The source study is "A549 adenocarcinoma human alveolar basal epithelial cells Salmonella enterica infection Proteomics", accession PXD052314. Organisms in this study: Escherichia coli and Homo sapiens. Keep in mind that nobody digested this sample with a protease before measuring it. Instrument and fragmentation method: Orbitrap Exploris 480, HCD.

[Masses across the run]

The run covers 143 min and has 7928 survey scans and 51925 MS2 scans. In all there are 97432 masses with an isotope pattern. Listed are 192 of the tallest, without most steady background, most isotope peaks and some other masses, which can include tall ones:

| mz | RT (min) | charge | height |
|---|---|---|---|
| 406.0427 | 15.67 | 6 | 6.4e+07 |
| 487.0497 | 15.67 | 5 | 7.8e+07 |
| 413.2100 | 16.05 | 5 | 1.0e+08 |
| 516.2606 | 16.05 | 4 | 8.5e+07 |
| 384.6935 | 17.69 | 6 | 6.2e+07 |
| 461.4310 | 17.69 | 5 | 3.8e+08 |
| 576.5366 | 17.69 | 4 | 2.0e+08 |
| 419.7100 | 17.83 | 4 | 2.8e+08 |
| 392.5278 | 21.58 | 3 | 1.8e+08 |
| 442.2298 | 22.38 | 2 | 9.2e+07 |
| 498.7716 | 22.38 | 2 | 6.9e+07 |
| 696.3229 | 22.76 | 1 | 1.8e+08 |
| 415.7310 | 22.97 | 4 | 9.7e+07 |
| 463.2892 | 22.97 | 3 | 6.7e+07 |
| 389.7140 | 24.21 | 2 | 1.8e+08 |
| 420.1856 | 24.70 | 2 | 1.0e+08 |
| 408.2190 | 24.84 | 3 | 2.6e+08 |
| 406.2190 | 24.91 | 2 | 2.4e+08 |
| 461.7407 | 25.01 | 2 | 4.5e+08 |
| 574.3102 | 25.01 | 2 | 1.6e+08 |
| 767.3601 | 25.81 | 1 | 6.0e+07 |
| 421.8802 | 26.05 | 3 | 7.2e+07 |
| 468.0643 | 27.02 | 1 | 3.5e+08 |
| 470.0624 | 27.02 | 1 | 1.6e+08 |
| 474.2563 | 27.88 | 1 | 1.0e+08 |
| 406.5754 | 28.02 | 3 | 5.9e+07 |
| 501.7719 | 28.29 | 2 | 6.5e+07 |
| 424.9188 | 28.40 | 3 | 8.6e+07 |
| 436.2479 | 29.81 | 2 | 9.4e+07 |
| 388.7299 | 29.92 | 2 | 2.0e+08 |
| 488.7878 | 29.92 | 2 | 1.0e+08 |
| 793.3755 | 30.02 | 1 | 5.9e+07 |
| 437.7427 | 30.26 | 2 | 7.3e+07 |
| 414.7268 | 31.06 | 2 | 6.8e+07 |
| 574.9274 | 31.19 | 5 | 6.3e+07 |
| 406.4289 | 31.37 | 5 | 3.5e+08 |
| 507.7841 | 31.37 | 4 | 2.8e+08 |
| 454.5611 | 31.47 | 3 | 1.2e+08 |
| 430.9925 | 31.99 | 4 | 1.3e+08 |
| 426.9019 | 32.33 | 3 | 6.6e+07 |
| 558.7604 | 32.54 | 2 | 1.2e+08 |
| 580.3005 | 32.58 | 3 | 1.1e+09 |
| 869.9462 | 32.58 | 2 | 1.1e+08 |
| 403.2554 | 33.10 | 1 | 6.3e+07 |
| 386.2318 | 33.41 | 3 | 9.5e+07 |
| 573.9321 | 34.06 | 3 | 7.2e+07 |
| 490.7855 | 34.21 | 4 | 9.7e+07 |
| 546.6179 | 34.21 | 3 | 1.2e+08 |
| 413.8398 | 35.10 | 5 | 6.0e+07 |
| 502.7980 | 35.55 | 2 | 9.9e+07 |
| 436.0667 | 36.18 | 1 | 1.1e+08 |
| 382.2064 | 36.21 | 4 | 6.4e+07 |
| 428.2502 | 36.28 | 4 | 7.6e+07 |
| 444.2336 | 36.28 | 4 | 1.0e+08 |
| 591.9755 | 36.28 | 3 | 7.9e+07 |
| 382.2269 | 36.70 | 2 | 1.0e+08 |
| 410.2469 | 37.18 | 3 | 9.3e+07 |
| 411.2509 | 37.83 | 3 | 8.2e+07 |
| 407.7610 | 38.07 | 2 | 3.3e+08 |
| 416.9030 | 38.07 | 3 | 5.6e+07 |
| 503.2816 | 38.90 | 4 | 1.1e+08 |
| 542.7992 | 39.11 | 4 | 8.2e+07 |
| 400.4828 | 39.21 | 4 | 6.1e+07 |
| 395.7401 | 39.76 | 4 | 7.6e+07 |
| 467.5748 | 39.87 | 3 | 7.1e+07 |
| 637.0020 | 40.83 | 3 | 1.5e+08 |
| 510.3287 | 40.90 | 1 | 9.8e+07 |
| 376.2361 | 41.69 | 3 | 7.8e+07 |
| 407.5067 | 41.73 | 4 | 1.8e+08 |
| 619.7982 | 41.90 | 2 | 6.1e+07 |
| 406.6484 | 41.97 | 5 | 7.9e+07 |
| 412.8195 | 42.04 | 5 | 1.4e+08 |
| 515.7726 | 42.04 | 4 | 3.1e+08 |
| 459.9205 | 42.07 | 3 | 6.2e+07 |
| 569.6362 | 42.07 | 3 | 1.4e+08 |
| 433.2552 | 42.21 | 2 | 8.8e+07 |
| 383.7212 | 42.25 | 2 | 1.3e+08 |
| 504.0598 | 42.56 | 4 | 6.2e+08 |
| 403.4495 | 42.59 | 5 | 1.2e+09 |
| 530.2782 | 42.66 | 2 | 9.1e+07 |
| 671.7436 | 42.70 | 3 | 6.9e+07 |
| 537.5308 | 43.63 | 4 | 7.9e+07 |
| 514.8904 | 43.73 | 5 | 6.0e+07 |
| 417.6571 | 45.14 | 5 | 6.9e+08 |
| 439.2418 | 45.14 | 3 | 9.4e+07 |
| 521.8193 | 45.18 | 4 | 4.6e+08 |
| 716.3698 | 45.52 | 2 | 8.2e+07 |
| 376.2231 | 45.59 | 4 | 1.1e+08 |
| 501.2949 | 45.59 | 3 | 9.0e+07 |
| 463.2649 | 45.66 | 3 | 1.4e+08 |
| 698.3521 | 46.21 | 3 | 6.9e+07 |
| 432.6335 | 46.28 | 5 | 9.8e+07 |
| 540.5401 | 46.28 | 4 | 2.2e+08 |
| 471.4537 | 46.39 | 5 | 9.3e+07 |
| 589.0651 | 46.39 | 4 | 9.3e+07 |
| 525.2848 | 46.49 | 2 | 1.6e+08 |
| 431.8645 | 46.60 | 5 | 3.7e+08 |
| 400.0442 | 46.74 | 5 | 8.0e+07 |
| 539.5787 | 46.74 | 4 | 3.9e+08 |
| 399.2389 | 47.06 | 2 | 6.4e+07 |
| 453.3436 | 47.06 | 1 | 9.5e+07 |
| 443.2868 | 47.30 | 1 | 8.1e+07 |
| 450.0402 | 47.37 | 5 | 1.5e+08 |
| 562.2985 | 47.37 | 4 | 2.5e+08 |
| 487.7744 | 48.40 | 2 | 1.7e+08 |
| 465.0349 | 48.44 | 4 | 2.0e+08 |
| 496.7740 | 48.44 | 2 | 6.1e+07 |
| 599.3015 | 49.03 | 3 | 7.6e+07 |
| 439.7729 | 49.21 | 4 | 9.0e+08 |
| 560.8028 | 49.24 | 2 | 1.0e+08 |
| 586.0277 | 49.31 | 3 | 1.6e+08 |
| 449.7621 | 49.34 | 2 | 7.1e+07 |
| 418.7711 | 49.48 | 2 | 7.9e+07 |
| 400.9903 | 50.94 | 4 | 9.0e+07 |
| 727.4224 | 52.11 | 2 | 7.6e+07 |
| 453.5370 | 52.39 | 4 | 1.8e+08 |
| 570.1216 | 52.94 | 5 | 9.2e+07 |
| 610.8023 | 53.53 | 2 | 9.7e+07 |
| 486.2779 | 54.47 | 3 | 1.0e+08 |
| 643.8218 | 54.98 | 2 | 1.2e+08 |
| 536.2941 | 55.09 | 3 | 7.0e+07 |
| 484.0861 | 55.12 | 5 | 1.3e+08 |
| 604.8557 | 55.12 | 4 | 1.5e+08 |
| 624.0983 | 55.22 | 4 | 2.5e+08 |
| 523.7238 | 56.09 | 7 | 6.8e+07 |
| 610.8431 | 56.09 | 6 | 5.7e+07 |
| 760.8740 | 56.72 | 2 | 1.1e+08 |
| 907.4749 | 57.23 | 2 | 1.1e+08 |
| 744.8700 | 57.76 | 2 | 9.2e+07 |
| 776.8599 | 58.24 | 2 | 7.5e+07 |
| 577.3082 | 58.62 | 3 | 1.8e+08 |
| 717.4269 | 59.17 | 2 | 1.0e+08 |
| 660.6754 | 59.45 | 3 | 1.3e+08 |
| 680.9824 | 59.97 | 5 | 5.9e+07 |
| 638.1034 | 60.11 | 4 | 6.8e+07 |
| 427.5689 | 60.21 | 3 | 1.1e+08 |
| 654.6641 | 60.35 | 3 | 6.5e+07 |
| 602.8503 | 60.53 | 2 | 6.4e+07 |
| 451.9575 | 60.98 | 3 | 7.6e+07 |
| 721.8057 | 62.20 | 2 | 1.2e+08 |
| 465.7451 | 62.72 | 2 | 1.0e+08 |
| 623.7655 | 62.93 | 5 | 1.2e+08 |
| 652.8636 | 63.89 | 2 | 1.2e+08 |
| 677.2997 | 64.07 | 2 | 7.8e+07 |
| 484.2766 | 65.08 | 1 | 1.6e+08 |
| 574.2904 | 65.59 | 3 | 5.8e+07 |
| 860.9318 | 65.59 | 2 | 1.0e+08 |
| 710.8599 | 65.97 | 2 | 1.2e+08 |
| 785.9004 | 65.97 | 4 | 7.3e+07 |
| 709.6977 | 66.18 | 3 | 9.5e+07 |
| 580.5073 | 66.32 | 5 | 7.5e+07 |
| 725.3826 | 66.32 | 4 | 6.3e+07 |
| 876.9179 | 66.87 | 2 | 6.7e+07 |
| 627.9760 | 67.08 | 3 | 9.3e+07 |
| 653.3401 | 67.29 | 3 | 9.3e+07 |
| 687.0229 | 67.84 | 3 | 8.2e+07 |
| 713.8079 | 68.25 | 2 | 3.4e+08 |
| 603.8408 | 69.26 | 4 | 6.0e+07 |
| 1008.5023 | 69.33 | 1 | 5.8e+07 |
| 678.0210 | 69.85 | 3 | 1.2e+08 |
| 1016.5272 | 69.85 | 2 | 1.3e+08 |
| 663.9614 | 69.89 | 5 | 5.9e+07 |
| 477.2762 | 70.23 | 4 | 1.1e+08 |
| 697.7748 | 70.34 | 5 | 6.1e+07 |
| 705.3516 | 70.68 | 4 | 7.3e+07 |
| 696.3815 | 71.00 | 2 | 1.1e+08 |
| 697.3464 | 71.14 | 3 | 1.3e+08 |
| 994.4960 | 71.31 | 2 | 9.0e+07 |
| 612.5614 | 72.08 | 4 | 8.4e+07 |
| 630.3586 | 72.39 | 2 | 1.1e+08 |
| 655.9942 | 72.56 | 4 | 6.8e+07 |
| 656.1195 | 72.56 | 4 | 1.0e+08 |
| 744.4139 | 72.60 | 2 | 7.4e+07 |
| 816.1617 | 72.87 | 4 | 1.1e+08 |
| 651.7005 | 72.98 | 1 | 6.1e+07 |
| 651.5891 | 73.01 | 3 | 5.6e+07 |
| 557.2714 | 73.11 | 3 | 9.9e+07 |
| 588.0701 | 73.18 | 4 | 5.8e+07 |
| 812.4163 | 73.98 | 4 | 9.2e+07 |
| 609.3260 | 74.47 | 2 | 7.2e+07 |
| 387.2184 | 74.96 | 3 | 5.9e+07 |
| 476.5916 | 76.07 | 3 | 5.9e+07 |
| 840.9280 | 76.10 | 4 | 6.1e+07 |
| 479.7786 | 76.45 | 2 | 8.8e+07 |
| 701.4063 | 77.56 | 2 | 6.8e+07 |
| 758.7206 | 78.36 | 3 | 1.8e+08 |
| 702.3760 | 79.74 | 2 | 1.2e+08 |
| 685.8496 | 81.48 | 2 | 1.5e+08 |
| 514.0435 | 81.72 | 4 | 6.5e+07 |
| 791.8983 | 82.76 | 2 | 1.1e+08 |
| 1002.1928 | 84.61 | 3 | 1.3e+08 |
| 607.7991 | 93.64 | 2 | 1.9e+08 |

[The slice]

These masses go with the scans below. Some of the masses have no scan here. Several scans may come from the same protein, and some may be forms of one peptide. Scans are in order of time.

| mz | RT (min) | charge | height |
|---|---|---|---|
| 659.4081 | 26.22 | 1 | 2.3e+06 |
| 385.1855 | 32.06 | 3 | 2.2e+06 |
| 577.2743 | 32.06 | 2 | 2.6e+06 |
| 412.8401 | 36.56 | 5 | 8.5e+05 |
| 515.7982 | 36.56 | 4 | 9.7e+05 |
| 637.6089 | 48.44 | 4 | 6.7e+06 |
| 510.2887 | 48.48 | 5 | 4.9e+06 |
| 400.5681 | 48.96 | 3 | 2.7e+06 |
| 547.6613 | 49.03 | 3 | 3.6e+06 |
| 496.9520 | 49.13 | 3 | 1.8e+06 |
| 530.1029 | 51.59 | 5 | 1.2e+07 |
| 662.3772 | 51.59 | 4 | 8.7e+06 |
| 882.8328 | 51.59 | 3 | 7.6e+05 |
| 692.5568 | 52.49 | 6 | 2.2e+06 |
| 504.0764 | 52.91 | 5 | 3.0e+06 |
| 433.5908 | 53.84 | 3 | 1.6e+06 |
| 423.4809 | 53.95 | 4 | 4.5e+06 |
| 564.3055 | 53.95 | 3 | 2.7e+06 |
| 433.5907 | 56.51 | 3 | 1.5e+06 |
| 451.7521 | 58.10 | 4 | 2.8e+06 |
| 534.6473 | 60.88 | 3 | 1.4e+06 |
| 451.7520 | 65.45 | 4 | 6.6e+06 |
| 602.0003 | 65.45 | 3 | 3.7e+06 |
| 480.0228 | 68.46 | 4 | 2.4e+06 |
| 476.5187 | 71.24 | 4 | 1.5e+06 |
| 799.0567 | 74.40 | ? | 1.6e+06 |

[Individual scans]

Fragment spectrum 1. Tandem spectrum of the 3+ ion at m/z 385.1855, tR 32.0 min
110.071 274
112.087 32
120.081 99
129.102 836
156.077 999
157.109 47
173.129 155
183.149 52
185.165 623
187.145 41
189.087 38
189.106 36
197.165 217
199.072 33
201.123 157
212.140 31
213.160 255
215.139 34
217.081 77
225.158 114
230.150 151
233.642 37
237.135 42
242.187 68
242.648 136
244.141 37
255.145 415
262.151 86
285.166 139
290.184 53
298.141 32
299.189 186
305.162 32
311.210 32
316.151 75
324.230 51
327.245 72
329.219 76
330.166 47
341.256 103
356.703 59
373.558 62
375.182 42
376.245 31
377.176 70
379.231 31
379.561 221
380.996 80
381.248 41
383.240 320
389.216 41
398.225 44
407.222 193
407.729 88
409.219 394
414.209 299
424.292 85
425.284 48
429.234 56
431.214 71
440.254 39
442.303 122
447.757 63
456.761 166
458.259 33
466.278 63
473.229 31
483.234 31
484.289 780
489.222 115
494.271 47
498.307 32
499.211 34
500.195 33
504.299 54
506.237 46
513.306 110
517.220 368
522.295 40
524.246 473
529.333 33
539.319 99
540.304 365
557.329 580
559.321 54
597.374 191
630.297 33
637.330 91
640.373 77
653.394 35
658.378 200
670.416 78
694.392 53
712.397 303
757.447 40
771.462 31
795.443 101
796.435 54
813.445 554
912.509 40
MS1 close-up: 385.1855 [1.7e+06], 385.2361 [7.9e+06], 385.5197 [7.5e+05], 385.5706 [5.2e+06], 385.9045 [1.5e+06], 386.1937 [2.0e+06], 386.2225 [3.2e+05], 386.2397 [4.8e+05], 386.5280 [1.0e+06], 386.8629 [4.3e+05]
Ion assignments: immonium R-NH3 at 112.087; immonium F at 120.081; b2 at 285.166; y2-NH3 at 305.162; y3 at 409.219; b3 at 414.209; a4 at 489.222; b4-H2O at 499.211; b4-NH3 at 500.195; y4-H2O at 506.237; b4 at 517.220; y4 at 524.246; b5 at 630.297; y5 at 637.330
Proposed sequence: RQECLDSRF (confidence 0.90)

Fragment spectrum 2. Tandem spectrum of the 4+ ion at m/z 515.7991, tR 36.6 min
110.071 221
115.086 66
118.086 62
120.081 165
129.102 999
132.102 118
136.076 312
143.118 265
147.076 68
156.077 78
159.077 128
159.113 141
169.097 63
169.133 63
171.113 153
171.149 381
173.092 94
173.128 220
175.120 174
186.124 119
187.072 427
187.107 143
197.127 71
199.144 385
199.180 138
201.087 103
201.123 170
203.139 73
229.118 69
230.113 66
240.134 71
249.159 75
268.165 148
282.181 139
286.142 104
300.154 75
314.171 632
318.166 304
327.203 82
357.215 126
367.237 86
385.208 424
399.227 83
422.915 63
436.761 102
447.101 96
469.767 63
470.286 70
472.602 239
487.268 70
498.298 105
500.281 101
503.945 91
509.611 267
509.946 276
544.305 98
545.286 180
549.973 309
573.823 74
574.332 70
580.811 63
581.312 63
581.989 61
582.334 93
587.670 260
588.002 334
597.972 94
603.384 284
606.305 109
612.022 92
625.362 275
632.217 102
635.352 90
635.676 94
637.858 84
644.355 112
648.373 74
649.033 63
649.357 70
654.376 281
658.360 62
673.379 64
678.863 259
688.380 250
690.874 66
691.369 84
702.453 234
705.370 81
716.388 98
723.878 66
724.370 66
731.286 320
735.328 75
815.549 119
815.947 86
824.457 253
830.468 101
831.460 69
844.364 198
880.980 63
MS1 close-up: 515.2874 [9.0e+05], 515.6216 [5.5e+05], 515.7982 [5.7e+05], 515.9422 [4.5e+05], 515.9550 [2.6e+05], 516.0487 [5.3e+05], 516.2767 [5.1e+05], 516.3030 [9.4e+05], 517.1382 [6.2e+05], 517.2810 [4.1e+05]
Ion assignments: immonium Y at 136.076; a2 at 159.113; b2-H2O at 169.097; y1 at 175.120; b2 at 187.107; b3-H2O at 282.181; y14+++ at 549.973; y9++ at 573.823; y15+++ at 587.670; y15+++ iso1 at 588.002; y16+++ at 625.362; y10++ at 637.858; y17+++ at 654.376; y11++ at 688.380; y14-NH3++ at 815.947; y14++ at 824.457; y15++ at 880.980
Proposed sequence: VSLIGSKTQIPTQRYGRR (confidence 0.90)

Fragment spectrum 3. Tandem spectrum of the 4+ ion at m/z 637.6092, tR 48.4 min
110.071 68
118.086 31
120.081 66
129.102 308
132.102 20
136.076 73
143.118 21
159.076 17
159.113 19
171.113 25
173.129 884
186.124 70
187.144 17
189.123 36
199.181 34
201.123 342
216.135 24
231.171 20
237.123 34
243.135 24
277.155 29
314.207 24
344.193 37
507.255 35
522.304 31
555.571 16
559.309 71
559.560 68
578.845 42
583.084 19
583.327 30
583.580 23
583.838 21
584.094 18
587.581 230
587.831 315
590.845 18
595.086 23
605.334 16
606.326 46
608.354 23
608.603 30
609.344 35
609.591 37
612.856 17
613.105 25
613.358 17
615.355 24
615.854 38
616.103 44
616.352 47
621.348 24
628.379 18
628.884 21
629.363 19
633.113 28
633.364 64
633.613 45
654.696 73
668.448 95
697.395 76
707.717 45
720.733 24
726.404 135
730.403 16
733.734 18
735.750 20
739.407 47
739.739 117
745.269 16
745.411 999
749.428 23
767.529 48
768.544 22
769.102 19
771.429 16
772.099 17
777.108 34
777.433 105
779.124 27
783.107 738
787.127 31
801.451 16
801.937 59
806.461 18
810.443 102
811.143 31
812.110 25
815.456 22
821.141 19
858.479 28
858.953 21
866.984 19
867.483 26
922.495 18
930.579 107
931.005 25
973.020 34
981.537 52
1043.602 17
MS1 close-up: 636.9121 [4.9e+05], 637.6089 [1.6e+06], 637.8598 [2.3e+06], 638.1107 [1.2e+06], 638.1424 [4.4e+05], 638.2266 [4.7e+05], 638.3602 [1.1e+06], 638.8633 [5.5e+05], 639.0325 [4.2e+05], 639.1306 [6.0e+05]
Ion assignments: y1 at 132.102; immonium Y at 136.076; y2-H2O at 171.113; a2 at 173.129; y2 at 189.123; b2 at 201.123; int. SK at 216.135; b3 at 314.207; y20++++ at 559.309; y20++++ iso1 at 559.560; y21++++ at 587.581; y21++++ iso1 at 587.831; y6 at 605.334; y22++++ at 615.854; y22++++ iso1 at 616.103; y22++++ iso2 at 616.352; precursor-H2O++++ at 633.113; precursor-H2O++++ iso1 at 633.364; precursor-H2O++++ iso2 at 633.613; y17+++ at 654.696; y18+++ at 697.395; y19+++ at 726.404; y20+++ at 745.411; y21+++ at 783.107; y14-NH3++ at 801.937; y14++ at 810.443; b8 at 815.456; y15-NH3++ at 858.479; y15++ at 866.984; y15++ iso1 at 867.483; y16-NH3++ at 922.495; y16++ at 931.005; y17-NH3++ at 973.020; y17++ at 981.537
Proposed sequence: SLIGSKTQIPTQRYGRRPYGVGL (confidence 0.98)

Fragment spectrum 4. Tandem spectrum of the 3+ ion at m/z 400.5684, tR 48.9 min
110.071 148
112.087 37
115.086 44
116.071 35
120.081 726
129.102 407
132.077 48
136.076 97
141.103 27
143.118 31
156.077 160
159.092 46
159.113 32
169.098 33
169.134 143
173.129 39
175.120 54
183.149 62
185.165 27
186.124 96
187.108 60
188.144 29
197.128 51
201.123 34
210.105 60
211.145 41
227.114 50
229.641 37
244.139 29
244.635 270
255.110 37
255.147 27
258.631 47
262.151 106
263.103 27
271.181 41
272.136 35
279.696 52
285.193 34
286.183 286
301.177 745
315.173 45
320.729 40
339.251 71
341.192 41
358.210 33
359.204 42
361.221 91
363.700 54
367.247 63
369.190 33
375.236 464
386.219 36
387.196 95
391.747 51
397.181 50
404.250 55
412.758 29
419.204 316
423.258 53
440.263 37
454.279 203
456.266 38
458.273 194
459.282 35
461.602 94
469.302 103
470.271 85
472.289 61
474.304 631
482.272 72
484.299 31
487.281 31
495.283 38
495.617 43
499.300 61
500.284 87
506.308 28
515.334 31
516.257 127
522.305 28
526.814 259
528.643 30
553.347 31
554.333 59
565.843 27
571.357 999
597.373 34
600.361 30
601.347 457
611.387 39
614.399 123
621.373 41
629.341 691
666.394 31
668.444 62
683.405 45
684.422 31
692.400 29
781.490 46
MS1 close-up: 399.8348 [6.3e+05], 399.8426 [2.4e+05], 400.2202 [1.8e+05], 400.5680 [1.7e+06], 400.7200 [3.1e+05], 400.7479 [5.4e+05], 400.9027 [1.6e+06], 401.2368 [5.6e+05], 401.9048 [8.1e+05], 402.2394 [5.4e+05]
Ion assignments: immonium R-NH3 at 112.087; immonium F at 120.081; int. VS-CO at 159.113; int. VS-H2O at 169.098; int. PV-CO at 169.134; int. PL-CO at 183.149; int. VS at 187.108; int. PV at 197.128; b3++ at 210.105; int. PL at 211.145; int. SR at 244.139; b4++ at 258.631; b2 at 263.103; int. DR at 272.136; y5++ at 286.183; b5++ at 315.173; y3-NH3 at 358.210; b6++ at 363.700; int. RPL at 367.247; int. DRP at 369.190; y3 at 375.236; b3 at 419.204; int. PVSR at 440.263; y8++ at 469.302; y4 at 474.304; int. DRPL at 482.272; b4 at 516.257; y9++ at 526.814; y5-H2O at 553.347; y5-NH3 at 554.333; y5 at 571.357; a5 at 601.347; b5 at 629.341; y7 at 781.490
Proposed sequence: FDRPLPVSRL (confidence 0.99)

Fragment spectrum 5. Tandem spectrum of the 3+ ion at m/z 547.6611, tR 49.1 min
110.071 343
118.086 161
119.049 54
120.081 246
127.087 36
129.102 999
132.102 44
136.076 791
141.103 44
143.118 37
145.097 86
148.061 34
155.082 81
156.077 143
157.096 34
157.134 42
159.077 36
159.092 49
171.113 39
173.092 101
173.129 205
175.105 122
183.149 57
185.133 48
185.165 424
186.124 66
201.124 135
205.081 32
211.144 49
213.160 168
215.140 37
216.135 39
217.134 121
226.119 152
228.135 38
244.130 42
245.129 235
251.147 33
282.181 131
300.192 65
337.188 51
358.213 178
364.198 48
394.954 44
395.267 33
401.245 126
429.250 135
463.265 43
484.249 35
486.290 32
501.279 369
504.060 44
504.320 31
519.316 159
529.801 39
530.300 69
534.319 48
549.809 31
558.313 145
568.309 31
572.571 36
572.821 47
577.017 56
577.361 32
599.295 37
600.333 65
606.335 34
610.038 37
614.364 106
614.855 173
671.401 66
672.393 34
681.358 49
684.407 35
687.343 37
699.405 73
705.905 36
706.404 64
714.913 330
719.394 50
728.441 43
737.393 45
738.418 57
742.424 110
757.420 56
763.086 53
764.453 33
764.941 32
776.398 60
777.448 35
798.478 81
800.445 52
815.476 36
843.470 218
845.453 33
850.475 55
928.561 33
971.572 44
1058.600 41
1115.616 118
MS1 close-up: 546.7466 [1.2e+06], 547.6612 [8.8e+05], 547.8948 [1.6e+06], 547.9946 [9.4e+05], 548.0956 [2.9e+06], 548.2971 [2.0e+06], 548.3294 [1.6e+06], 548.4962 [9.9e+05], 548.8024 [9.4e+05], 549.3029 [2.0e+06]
Ion assignments: a2 at 185.165; b2 at 213.160; y4++ at 251.147; b3-H2O at 282.181; b3 at 300.192; b4-H2O at 395.267; y4-NH3 at 484.249; y8++ at 486.290; y4 at 501.279; y9++ at 529.801; y10++ at 558.313; y11-NH3++ at 606.335; y5 at 614.364; y11++ at 614.855; y12++ at 671.401; y13-H2O++ at 705.905; y13-NH3++ at 706.404; y13++ at 714.913; y6 at 742.424; y14++ at 764.453; y7 at 843.470; y8 at 971.572; y9 at 1058.600; y10 at 1115.616
Proposed sequence: LVSLIGSKTQIPTQR (confidence 0.99)

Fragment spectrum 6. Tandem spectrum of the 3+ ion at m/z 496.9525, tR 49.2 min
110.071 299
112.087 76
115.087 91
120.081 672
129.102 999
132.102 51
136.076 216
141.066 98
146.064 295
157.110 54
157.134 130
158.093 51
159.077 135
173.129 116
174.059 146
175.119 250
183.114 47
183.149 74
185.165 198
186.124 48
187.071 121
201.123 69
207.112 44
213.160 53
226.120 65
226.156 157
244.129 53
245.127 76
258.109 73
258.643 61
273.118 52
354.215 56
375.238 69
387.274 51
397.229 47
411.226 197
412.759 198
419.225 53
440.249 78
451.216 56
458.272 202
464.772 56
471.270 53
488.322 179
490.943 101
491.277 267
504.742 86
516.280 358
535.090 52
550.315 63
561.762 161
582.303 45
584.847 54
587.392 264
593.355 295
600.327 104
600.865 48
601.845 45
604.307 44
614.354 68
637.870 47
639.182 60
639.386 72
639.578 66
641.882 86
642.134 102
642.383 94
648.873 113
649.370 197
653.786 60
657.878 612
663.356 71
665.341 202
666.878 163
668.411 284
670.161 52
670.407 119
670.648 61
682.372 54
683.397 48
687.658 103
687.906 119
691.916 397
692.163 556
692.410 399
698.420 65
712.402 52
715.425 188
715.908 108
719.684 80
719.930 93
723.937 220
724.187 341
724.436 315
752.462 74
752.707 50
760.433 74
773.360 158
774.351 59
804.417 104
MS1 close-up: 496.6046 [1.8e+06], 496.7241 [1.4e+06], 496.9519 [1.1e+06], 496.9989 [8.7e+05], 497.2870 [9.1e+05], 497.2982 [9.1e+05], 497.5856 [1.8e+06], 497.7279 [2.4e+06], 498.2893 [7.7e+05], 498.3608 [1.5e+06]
Ion assignments: immonium R-NH3 at 112.087; immonium F at 120.081; y1-H2O at 157.110; y1-NH3 at 158.093; y1 at 175.119; y2-NH3 at 245.127; b6++ at 411.226; y7++ at 412.759; y4 at 458.272; precursor-NH3+++ at 491.277; b4 at 550.315; b10++ at 614.354; b5 at 665.341; y11++ at 666.878; y6 at 668.411; b6-NH3 at 804.417
Proposed sequence: RFVFDRPLPVSR (confidence 0.99)

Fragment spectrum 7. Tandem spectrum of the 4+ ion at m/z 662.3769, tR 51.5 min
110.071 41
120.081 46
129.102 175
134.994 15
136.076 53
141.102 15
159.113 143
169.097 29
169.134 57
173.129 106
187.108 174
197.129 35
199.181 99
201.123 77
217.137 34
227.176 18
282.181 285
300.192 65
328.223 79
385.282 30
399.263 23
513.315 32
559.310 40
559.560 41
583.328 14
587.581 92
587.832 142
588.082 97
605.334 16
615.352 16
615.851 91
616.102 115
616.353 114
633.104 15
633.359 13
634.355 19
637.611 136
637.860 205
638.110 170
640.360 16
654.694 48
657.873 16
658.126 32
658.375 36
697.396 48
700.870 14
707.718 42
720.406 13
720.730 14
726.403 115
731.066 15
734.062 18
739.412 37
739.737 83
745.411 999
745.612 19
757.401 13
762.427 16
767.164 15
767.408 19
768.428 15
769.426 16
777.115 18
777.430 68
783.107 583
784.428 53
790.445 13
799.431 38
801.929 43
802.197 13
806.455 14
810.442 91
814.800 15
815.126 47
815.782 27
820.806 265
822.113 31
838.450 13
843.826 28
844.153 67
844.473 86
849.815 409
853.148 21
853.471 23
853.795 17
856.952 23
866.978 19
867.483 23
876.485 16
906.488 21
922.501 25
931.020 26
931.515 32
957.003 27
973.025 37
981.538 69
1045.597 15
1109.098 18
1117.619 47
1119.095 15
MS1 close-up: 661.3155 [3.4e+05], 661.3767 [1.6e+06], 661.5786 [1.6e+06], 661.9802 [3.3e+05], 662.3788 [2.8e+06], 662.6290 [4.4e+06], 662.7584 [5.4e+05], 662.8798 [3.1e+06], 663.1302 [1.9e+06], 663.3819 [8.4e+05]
Compared with scan 3, this peptide measures about 99.07 Da heavier. The peaks in common include that scan's y17++, y17+++, y18+++, y19+++, y20+++, y21+++, y21++++ and y22++++. Shifted by that mass: that scan's b2 to 300.192 (b3 here).
Ion assignments: immonium Y at 136.076; a2 at 159.113; b2-H2O at 169.097; int. SL-CO at 173.129; b2 at 187.108; int. LI-CO at 199.181; int. SL at 201.123; int. LI at 227.176; b3-H2O at 282.181; b3 at 300.192; y21++++ at 587.581; y21++++ iso1 at 587.832; y21++++ iso2 at 588.082; y6 at 605.334; y22++++ at 615.851; y22++++ iso1 at 616.102; y22++++ iso2 at 616.353; y23++++ at 637.611; y23++++ iso1 at 637.860; y23++++ iso2 at 638.110; y17+++ at 654.694; precursor-H2O++++ at 657.873; precursor-NH3++++ at 658.126; precursor-NH3++++ iso1 at 658.375; y18+++ at 697.396; y19+++ at 726.403; y20+++ at 745.411; y21+++ at 783.107; y14-NH3++ at 801.929; y14++ at 810.442; y22+++ at 820.806; y23+++ at 849.815; y15++ at 866.978; y15++ iso1 at 867.483; y16-NH3++ at 922.501; y16++ at 931.020; y16++ iso1 at 931.515; y17-NH3++ at 973.025; y17++ at 981.538; y18++ at 1045.597; y20-NH3++ at 1109.098; y20++ at 1117.619
Proposed sequence: VSLIGSKTQIPTQRYGRRPYGVGL (confidence 0.90)

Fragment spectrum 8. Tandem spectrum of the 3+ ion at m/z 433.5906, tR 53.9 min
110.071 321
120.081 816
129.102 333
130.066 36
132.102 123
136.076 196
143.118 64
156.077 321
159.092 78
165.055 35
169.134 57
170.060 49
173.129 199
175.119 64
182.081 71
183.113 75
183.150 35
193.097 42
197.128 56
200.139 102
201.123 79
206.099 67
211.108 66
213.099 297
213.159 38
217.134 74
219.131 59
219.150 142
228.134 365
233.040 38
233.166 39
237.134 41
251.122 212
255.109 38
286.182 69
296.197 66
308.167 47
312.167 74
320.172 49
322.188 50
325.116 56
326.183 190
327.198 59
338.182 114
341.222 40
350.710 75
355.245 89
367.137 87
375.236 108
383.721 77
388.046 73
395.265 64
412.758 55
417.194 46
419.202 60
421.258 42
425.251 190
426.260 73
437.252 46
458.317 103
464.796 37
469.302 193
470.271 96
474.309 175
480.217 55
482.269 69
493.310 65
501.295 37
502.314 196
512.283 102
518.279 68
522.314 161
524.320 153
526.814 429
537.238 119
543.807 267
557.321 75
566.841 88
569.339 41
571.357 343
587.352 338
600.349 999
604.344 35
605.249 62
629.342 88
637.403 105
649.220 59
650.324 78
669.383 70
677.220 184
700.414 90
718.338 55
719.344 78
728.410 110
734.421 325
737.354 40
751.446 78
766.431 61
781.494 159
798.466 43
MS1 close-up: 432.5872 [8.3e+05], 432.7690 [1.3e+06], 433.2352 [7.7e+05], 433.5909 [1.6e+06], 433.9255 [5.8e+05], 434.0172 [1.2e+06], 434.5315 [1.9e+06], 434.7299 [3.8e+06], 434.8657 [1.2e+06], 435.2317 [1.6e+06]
Against scan 4, the neutral mass is about 99.07 Da heavier. Recurring here: that scan's y3, y4, y5, y5++, y7, y8++ and y9++. Shifted by that mass, divided by the ion's charge: scan 4's b3 to 518.279 (b4 here), b4++ to 308.167 (b5++ here), b5 to 728.410 (b6 here).
Ion assignments: immonium F at 120.081; y1 at 132.102; a2 at 219.150; y5++ at 286.182; b5++ at 308.167; y3 at 375.236; int. FDR at 419.202; y8++ at 469.302; y4 at 474.309; b4 at 518.279; y9++ at 526.814; y5 at 571.357; y10++ at 600.349; a6 at 700.414; b6 at 728.410; y7 at 781.494
Proposed sequence: VFDRPLPVSRL (confidence 0.99)

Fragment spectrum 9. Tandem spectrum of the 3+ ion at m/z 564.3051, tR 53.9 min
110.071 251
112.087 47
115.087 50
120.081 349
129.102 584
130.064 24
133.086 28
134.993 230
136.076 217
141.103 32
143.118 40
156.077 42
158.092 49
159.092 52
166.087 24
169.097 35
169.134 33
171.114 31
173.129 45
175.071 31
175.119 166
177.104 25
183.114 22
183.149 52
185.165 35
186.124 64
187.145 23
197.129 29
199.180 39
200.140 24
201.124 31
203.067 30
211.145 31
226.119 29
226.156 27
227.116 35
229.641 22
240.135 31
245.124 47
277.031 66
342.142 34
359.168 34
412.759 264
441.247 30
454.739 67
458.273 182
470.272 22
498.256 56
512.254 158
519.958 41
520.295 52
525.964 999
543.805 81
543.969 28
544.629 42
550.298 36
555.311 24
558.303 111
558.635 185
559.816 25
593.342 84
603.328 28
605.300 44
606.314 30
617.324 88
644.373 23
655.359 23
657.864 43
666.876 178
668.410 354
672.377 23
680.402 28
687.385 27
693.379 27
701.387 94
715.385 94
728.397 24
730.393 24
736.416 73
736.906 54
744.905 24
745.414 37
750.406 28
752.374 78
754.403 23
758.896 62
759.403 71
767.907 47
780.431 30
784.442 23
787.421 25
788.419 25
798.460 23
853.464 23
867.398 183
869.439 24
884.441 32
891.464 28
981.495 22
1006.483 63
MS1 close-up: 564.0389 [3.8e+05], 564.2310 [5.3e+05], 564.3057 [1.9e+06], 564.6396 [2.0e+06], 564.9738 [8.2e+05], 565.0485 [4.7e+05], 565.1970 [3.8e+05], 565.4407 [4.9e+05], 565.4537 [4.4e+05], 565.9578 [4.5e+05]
Relative to scan 6, this peptide measures about 202.06 Da heavier. Shared peaks include that scan's y1, y4, y6, y7++ and y11++. Shifted by that mass, divided by the ion's charge: that scan's b4 to 752.374 (b6 here), b5 to 867.398 (b7 here), b6++ to 512.254 (b8++ here), b10++ to 715.385 (b12++ here).
Ion assignments: immonium R-NH3 at 112.087; immonium F at 120.081; y1-NH3 at 158.092; int. PV-CO at 169.134; a2 at 175.071; y1 at 175.119; int. PL-CO at 183.149; int. PV at 197.129; b2 at 203.067; int. PL at 211.145; y4++ at 229.641; y2-NH3 at 245.124; b3-NH3 at 342.142; b3 at 359.168; y7++ at 412.759; y4-NH3 at 441.247; y4 at 458.273; y8++ at 470.272; b8++ at 512.254; y13+++ at 525.964; y9++ at 543.805; precursor-H2O+++ at 558.303; precursor-NH3+++ at 558.635; y10++ at 593.342; b5 at 605.300; b10++ at 617.324; y11-H2O++ at 657.864; y11++ at 666.876; y6 at 668.410; b12++ at 715.385; y12-NH3++ at 736.416; b6 at 752.374; b13++ at 758.896; b13++ iso1 at 759.403; b7 at 867.398; b8-NH3 at 1006.483
Proposed sequence: DSRFVFDRPLPVSR (confidence 0.99)

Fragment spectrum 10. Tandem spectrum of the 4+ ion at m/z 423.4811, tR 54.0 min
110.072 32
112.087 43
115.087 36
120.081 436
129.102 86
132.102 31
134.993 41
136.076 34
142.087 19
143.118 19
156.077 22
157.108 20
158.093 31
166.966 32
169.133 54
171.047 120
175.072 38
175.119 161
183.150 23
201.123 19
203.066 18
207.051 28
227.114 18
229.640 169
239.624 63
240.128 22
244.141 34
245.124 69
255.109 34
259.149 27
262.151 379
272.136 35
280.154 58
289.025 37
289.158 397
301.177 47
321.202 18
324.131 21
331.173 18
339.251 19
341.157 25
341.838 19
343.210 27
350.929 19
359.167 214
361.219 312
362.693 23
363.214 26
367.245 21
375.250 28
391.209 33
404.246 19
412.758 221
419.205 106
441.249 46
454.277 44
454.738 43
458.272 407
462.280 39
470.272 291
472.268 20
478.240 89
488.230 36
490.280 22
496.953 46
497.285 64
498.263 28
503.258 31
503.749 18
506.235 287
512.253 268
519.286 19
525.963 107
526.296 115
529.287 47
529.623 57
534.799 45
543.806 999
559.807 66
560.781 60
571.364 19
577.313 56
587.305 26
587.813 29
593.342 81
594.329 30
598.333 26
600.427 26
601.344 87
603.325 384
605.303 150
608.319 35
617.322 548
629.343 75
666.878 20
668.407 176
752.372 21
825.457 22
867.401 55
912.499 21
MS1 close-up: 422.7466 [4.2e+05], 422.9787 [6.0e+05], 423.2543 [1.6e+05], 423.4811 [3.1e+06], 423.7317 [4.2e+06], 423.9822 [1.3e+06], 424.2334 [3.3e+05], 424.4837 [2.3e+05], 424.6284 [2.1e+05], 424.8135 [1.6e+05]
The same neutral mass as scan 9, at another charge and at about the same time. Shared peaks include that scan's y4++, y6, y7++, y8++, y9++, y10++, y11++ and y13+++.
Ion assignments: immonium R-NH3 at 112.087; immonium F at 120.081; y1-H2O at 157.108; y1-NH3 at 158.093; a2 at 175.072; y1 at 175.119; b2 at 203.066; y4++ at 229.640; y2-H2O at 244.141; y2-NH3 at 245.124; y2 at 262.151; int. DR at 272.136; a3 at 331.173; b3-H2O at 341.157; b8+++ at 341.838; y3-H2O at 343.210; b3 at 359.167; y3 at 361.219; int. RPL at 367.245; int. SRF at 391.209; y7-NH3++ at 404.246; y7++ at 412.758; int. FDR at 419.205; y4-NH3 at 441.249; y4 at 458.272; y8++ at 470.272; a4 at 478.240; b4-H2O at 488.230; int. SRFV at 490.280; y12+++ at 496.953; y12+++ iso1 at 497.285; b4 at 506.235; b8++ at 512.253; y13+++ at 525.963; y13+++ iso1 at 526.296; y9-H2O++ at 534.799; y9++ at 543.806; b9++ at 560.781; a5 at 577.313; y10++ at 593.342; b5 at 605.303; b10-H2O++ at 608.319; b10++ at 617.322; y11++ at 666.878; y6 at 668.407; b6 at 752.372; b7 at 867.401
Proposed sequence: DSRFVFDRPLPVSR (confidence 0.99)

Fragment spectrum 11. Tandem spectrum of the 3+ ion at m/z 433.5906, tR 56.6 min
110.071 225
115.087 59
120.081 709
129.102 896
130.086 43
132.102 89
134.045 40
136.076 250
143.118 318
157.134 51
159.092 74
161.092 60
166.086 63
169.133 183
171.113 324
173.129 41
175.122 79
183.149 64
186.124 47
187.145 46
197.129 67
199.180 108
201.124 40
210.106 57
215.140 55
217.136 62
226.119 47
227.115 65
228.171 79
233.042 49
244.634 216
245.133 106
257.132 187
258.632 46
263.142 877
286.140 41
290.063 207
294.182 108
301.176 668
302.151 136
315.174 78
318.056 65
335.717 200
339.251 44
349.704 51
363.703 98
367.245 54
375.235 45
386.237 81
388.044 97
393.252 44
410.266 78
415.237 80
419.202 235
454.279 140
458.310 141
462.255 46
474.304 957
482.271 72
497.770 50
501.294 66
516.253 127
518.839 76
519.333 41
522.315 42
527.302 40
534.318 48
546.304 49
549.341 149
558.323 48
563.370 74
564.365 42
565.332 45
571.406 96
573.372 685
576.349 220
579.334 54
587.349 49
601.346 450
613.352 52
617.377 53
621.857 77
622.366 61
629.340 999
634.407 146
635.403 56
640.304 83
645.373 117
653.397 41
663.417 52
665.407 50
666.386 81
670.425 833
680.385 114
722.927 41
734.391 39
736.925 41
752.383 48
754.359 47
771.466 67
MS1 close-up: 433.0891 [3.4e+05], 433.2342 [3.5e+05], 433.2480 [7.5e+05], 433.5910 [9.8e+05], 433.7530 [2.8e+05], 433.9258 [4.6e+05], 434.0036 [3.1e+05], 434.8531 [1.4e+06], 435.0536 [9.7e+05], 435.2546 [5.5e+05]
Relative to scan 4, the neutral mass is about 99.07 Da heavier. Recurring here: that scan's b3, b3++, b4, b4++, b5, b5++ and b6++. Shifted by that mass, divided by the ion's charge: that scan's y3 to 474.304 (y4 here), y4 to 573.372 (y5 here), y5 to 670.425 (y6 here), y5++ to 335.717 (y6++ here), y8++ to 518.839 (y9++ here).
Ion assignments: immonium F at 120.081; b3++ at 210.106; b4++ at 258.632; b5++ at 315.174; y6++ at 335.717; b6++ at 363.703; int. RPL at 367.245; b3 at 419.202; y4 at 474.304; int. DRPL at 482.271; b4 at 516.253; y9++ at 518.839; y5 at 573.372; y10++ at 576.349; a5 at 601.346; b5 at 629.340; y6-NH3 at 653.397; y6 at 670.425
Proposed sequence: FDRPLPVSRLV (confidence 0.99)

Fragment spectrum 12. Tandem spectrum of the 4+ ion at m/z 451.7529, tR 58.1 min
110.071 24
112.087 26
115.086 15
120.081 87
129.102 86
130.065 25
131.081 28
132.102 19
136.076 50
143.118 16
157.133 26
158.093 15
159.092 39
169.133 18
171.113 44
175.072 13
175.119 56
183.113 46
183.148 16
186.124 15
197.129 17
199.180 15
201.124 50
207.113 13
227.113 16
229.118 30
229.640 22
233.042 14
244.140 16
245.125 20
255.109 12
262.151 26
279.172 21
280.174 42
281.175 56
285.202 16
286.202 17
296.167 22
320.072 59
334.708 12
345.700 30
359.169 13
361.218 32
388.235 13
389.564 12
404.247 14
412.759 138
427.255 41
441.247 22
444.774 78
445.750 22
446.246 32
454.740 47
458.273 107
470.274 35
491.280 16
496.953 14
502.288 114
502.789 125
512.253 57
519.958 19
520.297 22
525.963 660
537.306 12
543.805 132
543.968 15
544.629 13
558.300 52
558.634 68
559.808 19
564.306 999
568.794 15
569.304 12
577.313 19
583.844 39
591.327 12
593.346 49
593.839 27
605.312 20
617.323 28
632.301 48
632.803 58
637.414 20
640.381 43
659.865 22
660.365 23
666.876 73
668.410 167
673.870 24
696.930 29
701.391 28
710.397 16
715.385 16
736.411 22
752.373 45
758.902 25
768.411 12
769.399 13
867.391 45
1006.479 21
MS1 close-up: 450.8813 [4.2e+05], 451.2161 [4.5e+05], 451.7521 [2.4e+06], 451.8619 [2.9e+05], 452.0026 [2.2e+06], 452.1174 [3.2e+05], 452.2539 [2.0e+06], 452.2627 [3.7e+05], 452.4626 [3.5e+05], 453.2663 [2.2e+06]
Relative to scan 10, the neutral mass is about 113.09 Da heavier. Shared peaks include scan 10's y6, y7++, y8++, y9++, y10++, y11++, y12+++ and y13+++. Moved by the same mass, divided by the ion's charge: scan 10's b8++ to 568.794 (b9++ here), b9++ to 617.323 (b10++ here), b10++ to 673.870 (b11++ here).
Ion assignments: immonium R-NH3 at 112.087; immonium F at 120.081; y1-NH3 at 158.093; int. PV-CO at 169.133; y1 at 175.119; int. PV at 197.129; a2 at 201.124; b2 at 229.118; y4++ at 229.640; y2-H2O at 244.140; y2-NH3 at 245.125; y2 at 262.151; y6++ at 334.708; int. DSR at 359.169; y3 at 361.218; y7-NH3++ at 404.247; y7++ at 412.759; y4-NH3 at 441.247; y4 at 458.273; y8++ at 470.274; y12+++ at 496.953; y13+++ at 525.963; y9++ at 543.805; b14+++ at 543.968; y14+++ at 564.306; b9++ at 568.794; y10++ at 593.346; b10++ at 617.323; y11++ at 666.876; y6 at 668.410; b11++ at 673.870; y12-NH3++ at 736.411
Proposed sequence: LDSRFVFDRPLPVSR (confidence 0.99)

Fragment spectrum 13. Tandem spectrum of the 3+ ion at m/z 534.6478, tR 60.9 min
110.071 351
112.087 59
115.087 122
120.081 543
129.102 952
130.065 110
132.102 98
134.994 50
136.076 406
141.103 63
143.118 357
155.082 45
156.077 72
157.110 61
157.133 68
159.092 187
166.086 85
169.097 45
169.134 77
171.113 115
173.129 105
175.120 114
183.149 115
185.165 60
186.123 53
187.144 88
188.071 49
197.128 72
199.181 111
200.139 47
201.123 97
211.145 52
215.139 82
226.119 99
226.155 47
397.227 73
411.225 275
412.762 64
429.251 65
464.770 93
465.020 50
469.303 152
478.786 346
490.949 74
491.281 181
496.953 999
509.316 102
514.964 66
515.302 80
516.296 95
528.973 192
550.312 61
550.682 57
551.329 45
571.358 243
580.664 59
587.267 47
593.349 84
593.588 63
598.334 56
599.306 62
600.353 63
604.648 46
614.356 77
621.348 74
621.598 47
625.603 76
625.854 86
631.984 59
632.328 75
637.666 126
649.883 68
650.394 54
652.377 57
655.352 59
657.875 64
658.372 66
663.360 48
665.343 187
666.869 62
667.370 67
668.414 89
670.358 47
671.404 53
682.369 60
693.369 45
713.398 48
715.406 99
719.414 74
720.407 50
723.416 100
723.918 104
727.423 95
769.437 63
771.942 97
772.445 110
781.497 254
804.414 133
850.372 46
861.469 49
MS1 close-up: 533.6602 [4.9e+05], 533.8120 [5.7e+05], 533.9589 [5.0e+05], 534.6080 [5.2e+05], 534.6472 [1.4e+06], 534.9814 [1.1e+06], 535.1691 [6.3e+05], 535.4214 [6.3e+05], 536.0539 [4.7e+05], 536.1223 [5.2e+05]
Against scan 6, this peptide measures about 113.09 Da heavier. The peaks in common include that scan's b4, b5, b6++ and b10++. Shifted by that mass, divided by the ion's charge: scan 6's y4 to 571.358 (y5 here), y6 to 781.497 (y7 here), y7++ to 469.303 (y8++ here), y11++ to 723.416 (y12++ here).
Ion assignments: immonium R-NH3 at 112.087; immonium F at 120.081; y1 at 132.102; b6++ at 411.225; y8++ at 469.303; b8++ at 516.296; precursor-NH3+++ at 528.973; b4 at 550.312; y5 at 571.358; y10++ at 600.353; b10++ at 614.356; y11++ at 649.883; b11++ at 657.875; b11++ iso1 at 658.372; b5 at 665.343; y12++ at 723.416; y12++ iso1 at 723.918; y7 at 781.497; b6-NH3 at 804.414
Proposed sequence: RFVFDRPLPVSRL (confidence 0.99)

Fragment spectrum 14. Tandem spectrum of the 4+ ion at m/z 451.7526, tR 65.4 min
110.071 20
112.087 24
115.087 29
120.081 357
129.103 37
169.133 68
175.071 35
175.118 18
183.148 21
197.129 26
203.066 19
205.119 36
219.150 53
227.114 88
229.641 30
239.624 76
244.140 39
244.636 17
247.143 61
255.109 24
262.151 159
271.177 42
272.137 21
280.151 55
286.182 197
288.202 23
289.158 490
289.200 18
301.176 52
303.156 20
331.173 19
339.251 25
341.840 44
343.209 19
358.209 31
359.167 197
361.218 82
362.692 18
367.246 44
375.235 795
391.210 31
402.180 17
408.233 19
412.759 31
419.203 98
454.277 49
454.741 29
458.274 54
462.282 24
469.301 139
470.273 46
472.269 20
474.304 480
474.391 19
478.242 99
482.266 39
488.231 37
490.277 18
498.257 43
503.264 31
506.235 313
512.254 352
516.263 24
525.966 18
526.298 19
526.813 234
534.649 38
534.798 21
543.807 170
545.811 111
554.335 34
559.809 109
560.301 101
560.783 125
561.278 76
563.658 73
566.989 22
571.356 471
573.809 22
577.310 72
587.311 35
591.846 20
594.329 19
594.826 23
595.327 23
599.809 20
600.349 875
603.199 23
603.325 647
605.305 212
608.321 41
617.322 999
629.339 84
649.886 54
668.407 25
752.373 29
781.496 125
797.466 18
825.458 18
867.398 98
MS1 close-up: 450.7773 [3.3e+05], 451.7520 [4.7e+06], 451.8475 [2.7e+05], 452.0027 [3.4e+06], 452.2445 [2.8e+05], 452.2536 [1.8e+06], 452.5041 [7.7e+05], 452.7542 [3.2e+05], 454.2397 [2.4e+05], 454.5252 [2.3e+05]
Against scan 10, the neutral mass is about 113.09 Da heavier. Shared peaks include scan 10's b4, b5, b6, b7, b8++, b8+++, b9++ and b10++. Shifted by that mass, divided by the ion's charge: scan 10's y1 to 288.202 (y2 here), y2 to 375.235 (y3 here), y3 to 474.304 (y4 here), y4 to 571.356 (y5 here), y4++ to 286.182 (y5++ here).
Ion assignments: immonium R-NH3 at 112.087; immonium F at 120.081; int. PV-CO at 169.133; a2 at 175.071; int. PV at 197.129; b2 at 203.066; int. FV-CO at 219.150; int. SR at 244.140; int. FV at 247.143; y2-NH3 at 271.177; int. DR at 272.137; y5++ at 286.182; y2 at 288.202; b5++ at 303.156; a3 at 331.173; b8+++ at 341.840; int. VSR at 343.209; y3-NH3 at 358.209; b3 at 359.167; int. RPL at 367.246; y3 at 375.235; int. SRF at 391.210; int. FDR at 419.203; y8++ at 469.301; y4 at 474.304; a4 at 478.242; int. SRFV at 490.277; b4 at 506.235; b8++ at 512.254; y9++ at 526.813; y13+++ at 534.649; y5-NH3 at 554.335; b9++ at 560.783; y14+++ at 563.658; y5 at 571.356; a5 at 577.310; y10++ at 600.349; b5 at 605.305; b10-H2O++ at 608.321; b10++ at 617.322; y11++ at 649.886; b6 at 752.373; y7 at 781.496; b7 at 867.398
Proposed sequence: DSRFVFDRPLPVSRL (confidence 0.99)

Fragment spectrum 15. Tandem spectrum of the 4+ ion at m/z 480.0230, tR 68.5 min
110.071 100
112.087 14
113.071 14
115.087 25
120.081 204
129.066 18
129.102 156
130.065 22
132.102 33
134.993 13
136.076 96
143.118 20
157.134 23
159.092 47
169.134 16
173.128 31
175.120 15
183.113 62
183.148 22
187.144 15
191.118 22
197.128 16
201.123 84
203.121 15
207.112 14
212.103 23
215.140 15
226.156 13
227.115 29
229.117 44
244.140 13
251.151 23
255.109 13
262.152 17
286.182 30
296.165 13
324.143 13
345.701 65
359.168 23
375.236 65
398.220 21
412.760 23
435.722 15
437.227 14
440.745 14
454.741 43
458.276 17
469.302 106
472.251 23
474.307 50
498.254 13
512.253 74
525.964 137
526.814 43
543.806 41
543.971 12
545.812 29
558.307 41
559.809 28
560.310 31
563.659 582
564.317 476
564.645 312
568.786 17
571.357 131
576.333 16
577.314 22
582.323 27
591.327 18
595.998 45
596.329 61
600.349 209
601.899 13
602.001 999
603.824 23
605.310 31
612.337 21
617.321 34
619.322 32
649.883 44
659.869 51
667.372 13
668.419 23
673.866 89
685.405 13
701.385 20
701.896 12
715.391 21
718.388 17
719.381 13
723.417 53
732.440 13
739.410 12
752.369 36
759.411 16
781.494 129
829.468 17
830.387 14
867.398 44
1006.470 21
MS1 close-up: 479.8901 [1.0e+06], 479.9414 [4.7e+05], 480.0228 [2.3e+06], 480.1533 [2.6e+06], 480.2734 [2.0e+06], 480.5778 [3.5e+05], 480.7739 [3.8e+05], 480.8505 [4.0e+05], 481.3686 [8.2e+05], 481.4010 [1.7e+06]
Relative to scan 12, this peptide measures about 113.08 Da heavier. Recurring here: scan 12's b2, b10++ and b11++. Shifted by that mass, divided by the ion's charge: scan 12's y2 to 375.236 (y3 here), y3 to 474.307 (y4 here), y4 to 571.357 (y5 here), y4++ to 286.182 (y5++ here), y6 to 781.494 (y7 here).
Ion assignments: immonium R-NH3 at 112.087; immonium F at 120.081; y1 at 132.102; int. PV-CO at 169.134; int. PV at 197.128; a2 at 201.123; b2 at 229.117; int. SR at 244.140; y5++ at 286.182; int. DSR at 359.168; y3 at 375.236; y8++ at 469.302; b4 at 472.251; y4 at 474.307; y9++ at 526.814; y14+++ at 563.659; y5 at 571.357; a5 at 591.327; b15+++ at 595.998; b15+++ iso1 at 596.329; y10++ at 600.349; y15+++ at 602.001; b10++ at 617.321; b5 at 619.322; y11++ at 649.883; b11++ at 673.866; b6 at 718.388; y12++ at 723.417; y7 at 781.494
Proposed sequence: LDSRFVFDRPLPVSRL (confidence 0.99)

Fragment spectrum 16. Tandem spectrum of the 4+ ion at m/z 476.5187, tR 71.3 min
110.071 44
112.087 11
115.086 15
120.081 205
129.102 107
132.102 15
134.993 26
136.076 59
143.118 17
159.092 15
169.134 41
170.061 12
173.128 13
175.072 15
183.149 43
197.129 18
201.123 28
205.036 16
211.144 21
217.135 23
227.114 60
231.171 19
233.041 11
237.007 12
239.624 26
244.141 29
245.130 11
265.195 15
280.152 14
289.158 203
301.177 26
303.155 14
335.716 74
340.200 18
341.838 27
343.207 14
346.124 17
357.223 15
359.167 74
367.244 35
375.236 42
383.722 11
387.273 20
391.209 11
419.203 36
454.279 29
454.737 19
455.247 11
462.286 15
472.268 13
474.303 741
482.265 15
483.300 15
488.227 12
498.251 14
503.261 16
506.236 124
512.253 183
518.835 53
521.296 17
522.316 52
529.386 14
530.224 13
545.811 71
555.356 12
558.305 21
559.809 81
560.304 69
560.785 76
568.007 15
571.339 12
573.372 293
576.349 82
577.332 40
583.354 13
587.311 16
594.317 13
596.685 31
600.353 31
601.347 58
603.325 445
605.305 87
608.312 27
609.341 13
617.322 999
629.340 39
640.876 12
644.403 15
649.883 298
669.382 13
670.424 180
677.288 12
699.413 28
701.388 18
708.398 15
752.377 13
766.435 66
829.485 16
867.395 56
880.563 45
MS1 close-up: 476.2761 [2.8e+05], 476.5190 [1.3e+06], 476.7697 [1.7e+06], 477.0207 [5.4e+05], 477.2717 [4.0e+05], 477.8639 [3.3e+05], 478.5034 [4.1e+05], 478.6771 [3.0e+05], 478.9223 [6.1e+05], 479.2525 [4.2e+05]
Relative to scan 14, this peptide measures about 99.06 Da heavier. The peaks in common include that scan's b5, b5++, b6, b7, b8++, b8+++, b9++ and b10++. Moved by the same mass, divided by the ion's charge: that scan's y2 to 387.273 (y3 here), y3 to 474.303 (y4 here), y4 to 573.372 (y5 here), y5 to 670.424 (y6 here), y5++ to 335.716 (y6++ here).
Ion assignments: immonium R-NH3 at 112.087; immonium F at 120.081; int. PV-CO at 169.134; a2 at 175.072; int. PL-CO at 183.149; int. PV at 197.129; int. PL at 211.144; y2 at 231.171; int. SR at 244.141; b5++ at 303.155; y6++ at 335.716; b8+++ at 341.838; int. VSR at 343.207; int. SRL at 357.223; b3 at 359.167; int. RPL at 367.244; y3 at 387.273; int. SRF at 391.209; int. FDR at 419.203; precursor-NH3++++ at 472.268; y4 at 474.303; b4-H2O at 488.227; b4 at 506.236; b8++ at 512.253; y9++ at 518.835; y5-H2O at 555.356; b14+++ at 558.305; b9++ at 560.785; y5 at 573.372; y10++ at 576.349; y15+++ at 596.685; b5 at 605.305; b10-H2O++ at 608.312; b10++ at 617.322; y11-H2O++ at 640.876; y11++ at 649.883; y6 at 670.424; y12++ at 699.413; b6 at 752.377; b7 at 867.395; y8 at 880.563
Proposed sequence: DSRFVFDRPLPVSRLV (confidence 0.99)

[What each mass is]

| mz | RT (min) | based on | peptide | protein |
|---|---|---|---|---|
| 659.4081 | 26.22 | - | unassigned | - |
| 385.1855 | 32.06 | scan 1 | RQECLDSRF | PSMA1 |
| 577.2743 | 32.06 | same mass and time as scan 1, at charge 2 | RQECLDSRF | PSMA1 |
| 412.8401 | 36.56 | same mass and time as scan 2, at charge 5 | VSLIGSKTQIPTQRYGRR | PSMA1 |
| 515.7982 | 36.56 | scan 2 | VSLIGSKTQIPTQRYGRR | PSMA1 |
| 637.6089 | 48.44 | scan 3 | SLIGSKTQIPTQRYGRRPYGVGL | PSMA1 |
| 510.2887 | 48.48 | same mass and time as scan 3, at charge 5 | SLIGSKTQIPTQRYGRRPYGVGL | PSMA1 |
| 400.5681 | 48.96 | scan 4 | FDRPLPVSRL | PSMA1 |
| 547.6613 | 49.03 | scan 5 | LVSLIGSKTQIPTQR | PSMA1 |
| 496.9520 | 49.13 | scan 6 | RFVFDRPLPVSR | PSMA1 |
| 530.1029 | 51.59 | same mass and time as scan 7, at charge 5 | VSLIGSKTQIPTQRYGRRPYGVGL | PSMA1 |
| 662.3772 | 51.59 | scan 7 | VSLIGSKTQIPTQRYGRRPYGVGL | PSMA1 |
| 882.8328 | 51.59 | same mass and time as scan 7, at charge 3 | VSLIGSKTQIPTQRYGRRPYGVGL | PSMA1 |
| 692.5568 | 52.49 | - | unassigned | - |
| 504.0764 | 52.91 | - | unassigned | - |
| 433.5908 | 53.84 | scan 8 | VFDRPLPVSRL | PSMA1 |
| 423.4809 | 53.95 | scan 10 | DSRFVFDRPLPVSR | PSMA1 |
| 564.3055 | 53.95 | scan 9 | DSRFVFDRPLPVSR | PSMA1 |
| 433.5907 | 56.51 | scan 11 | FDRPLPVSRLV | PSMA1 |
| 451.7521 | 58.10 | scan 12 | LDSRFVFDRPLPVSR | PSMA1 |
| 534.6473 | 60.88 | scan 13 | RFVFDRPLPVSRL | PSMA1 |
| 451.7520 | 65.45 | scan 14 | DSRFVFDRPLPVSRL | PSMA1 |
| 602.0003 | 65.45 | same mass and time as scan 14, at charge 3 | DSRFVFDRPLPVSRL | PSMA1 |
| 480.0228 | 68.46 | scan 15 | LDSRFVFDRPLPVSRL | PSMA1 |
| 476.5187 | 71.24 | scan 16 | DSRFVFDRPLPVSRLV | PSMA1 |
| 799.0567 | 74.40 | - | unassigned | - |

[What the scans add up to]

- Scans 1, 2, 3, 4, 5, 6, 7, 8, 9, 10, 11, 12, 13, 14, 15 and 16: 15 peptides of Proteasome subunit alpha type-1 (PSMA1, P25786). These scans cover residues 89-132 of its 263 residues.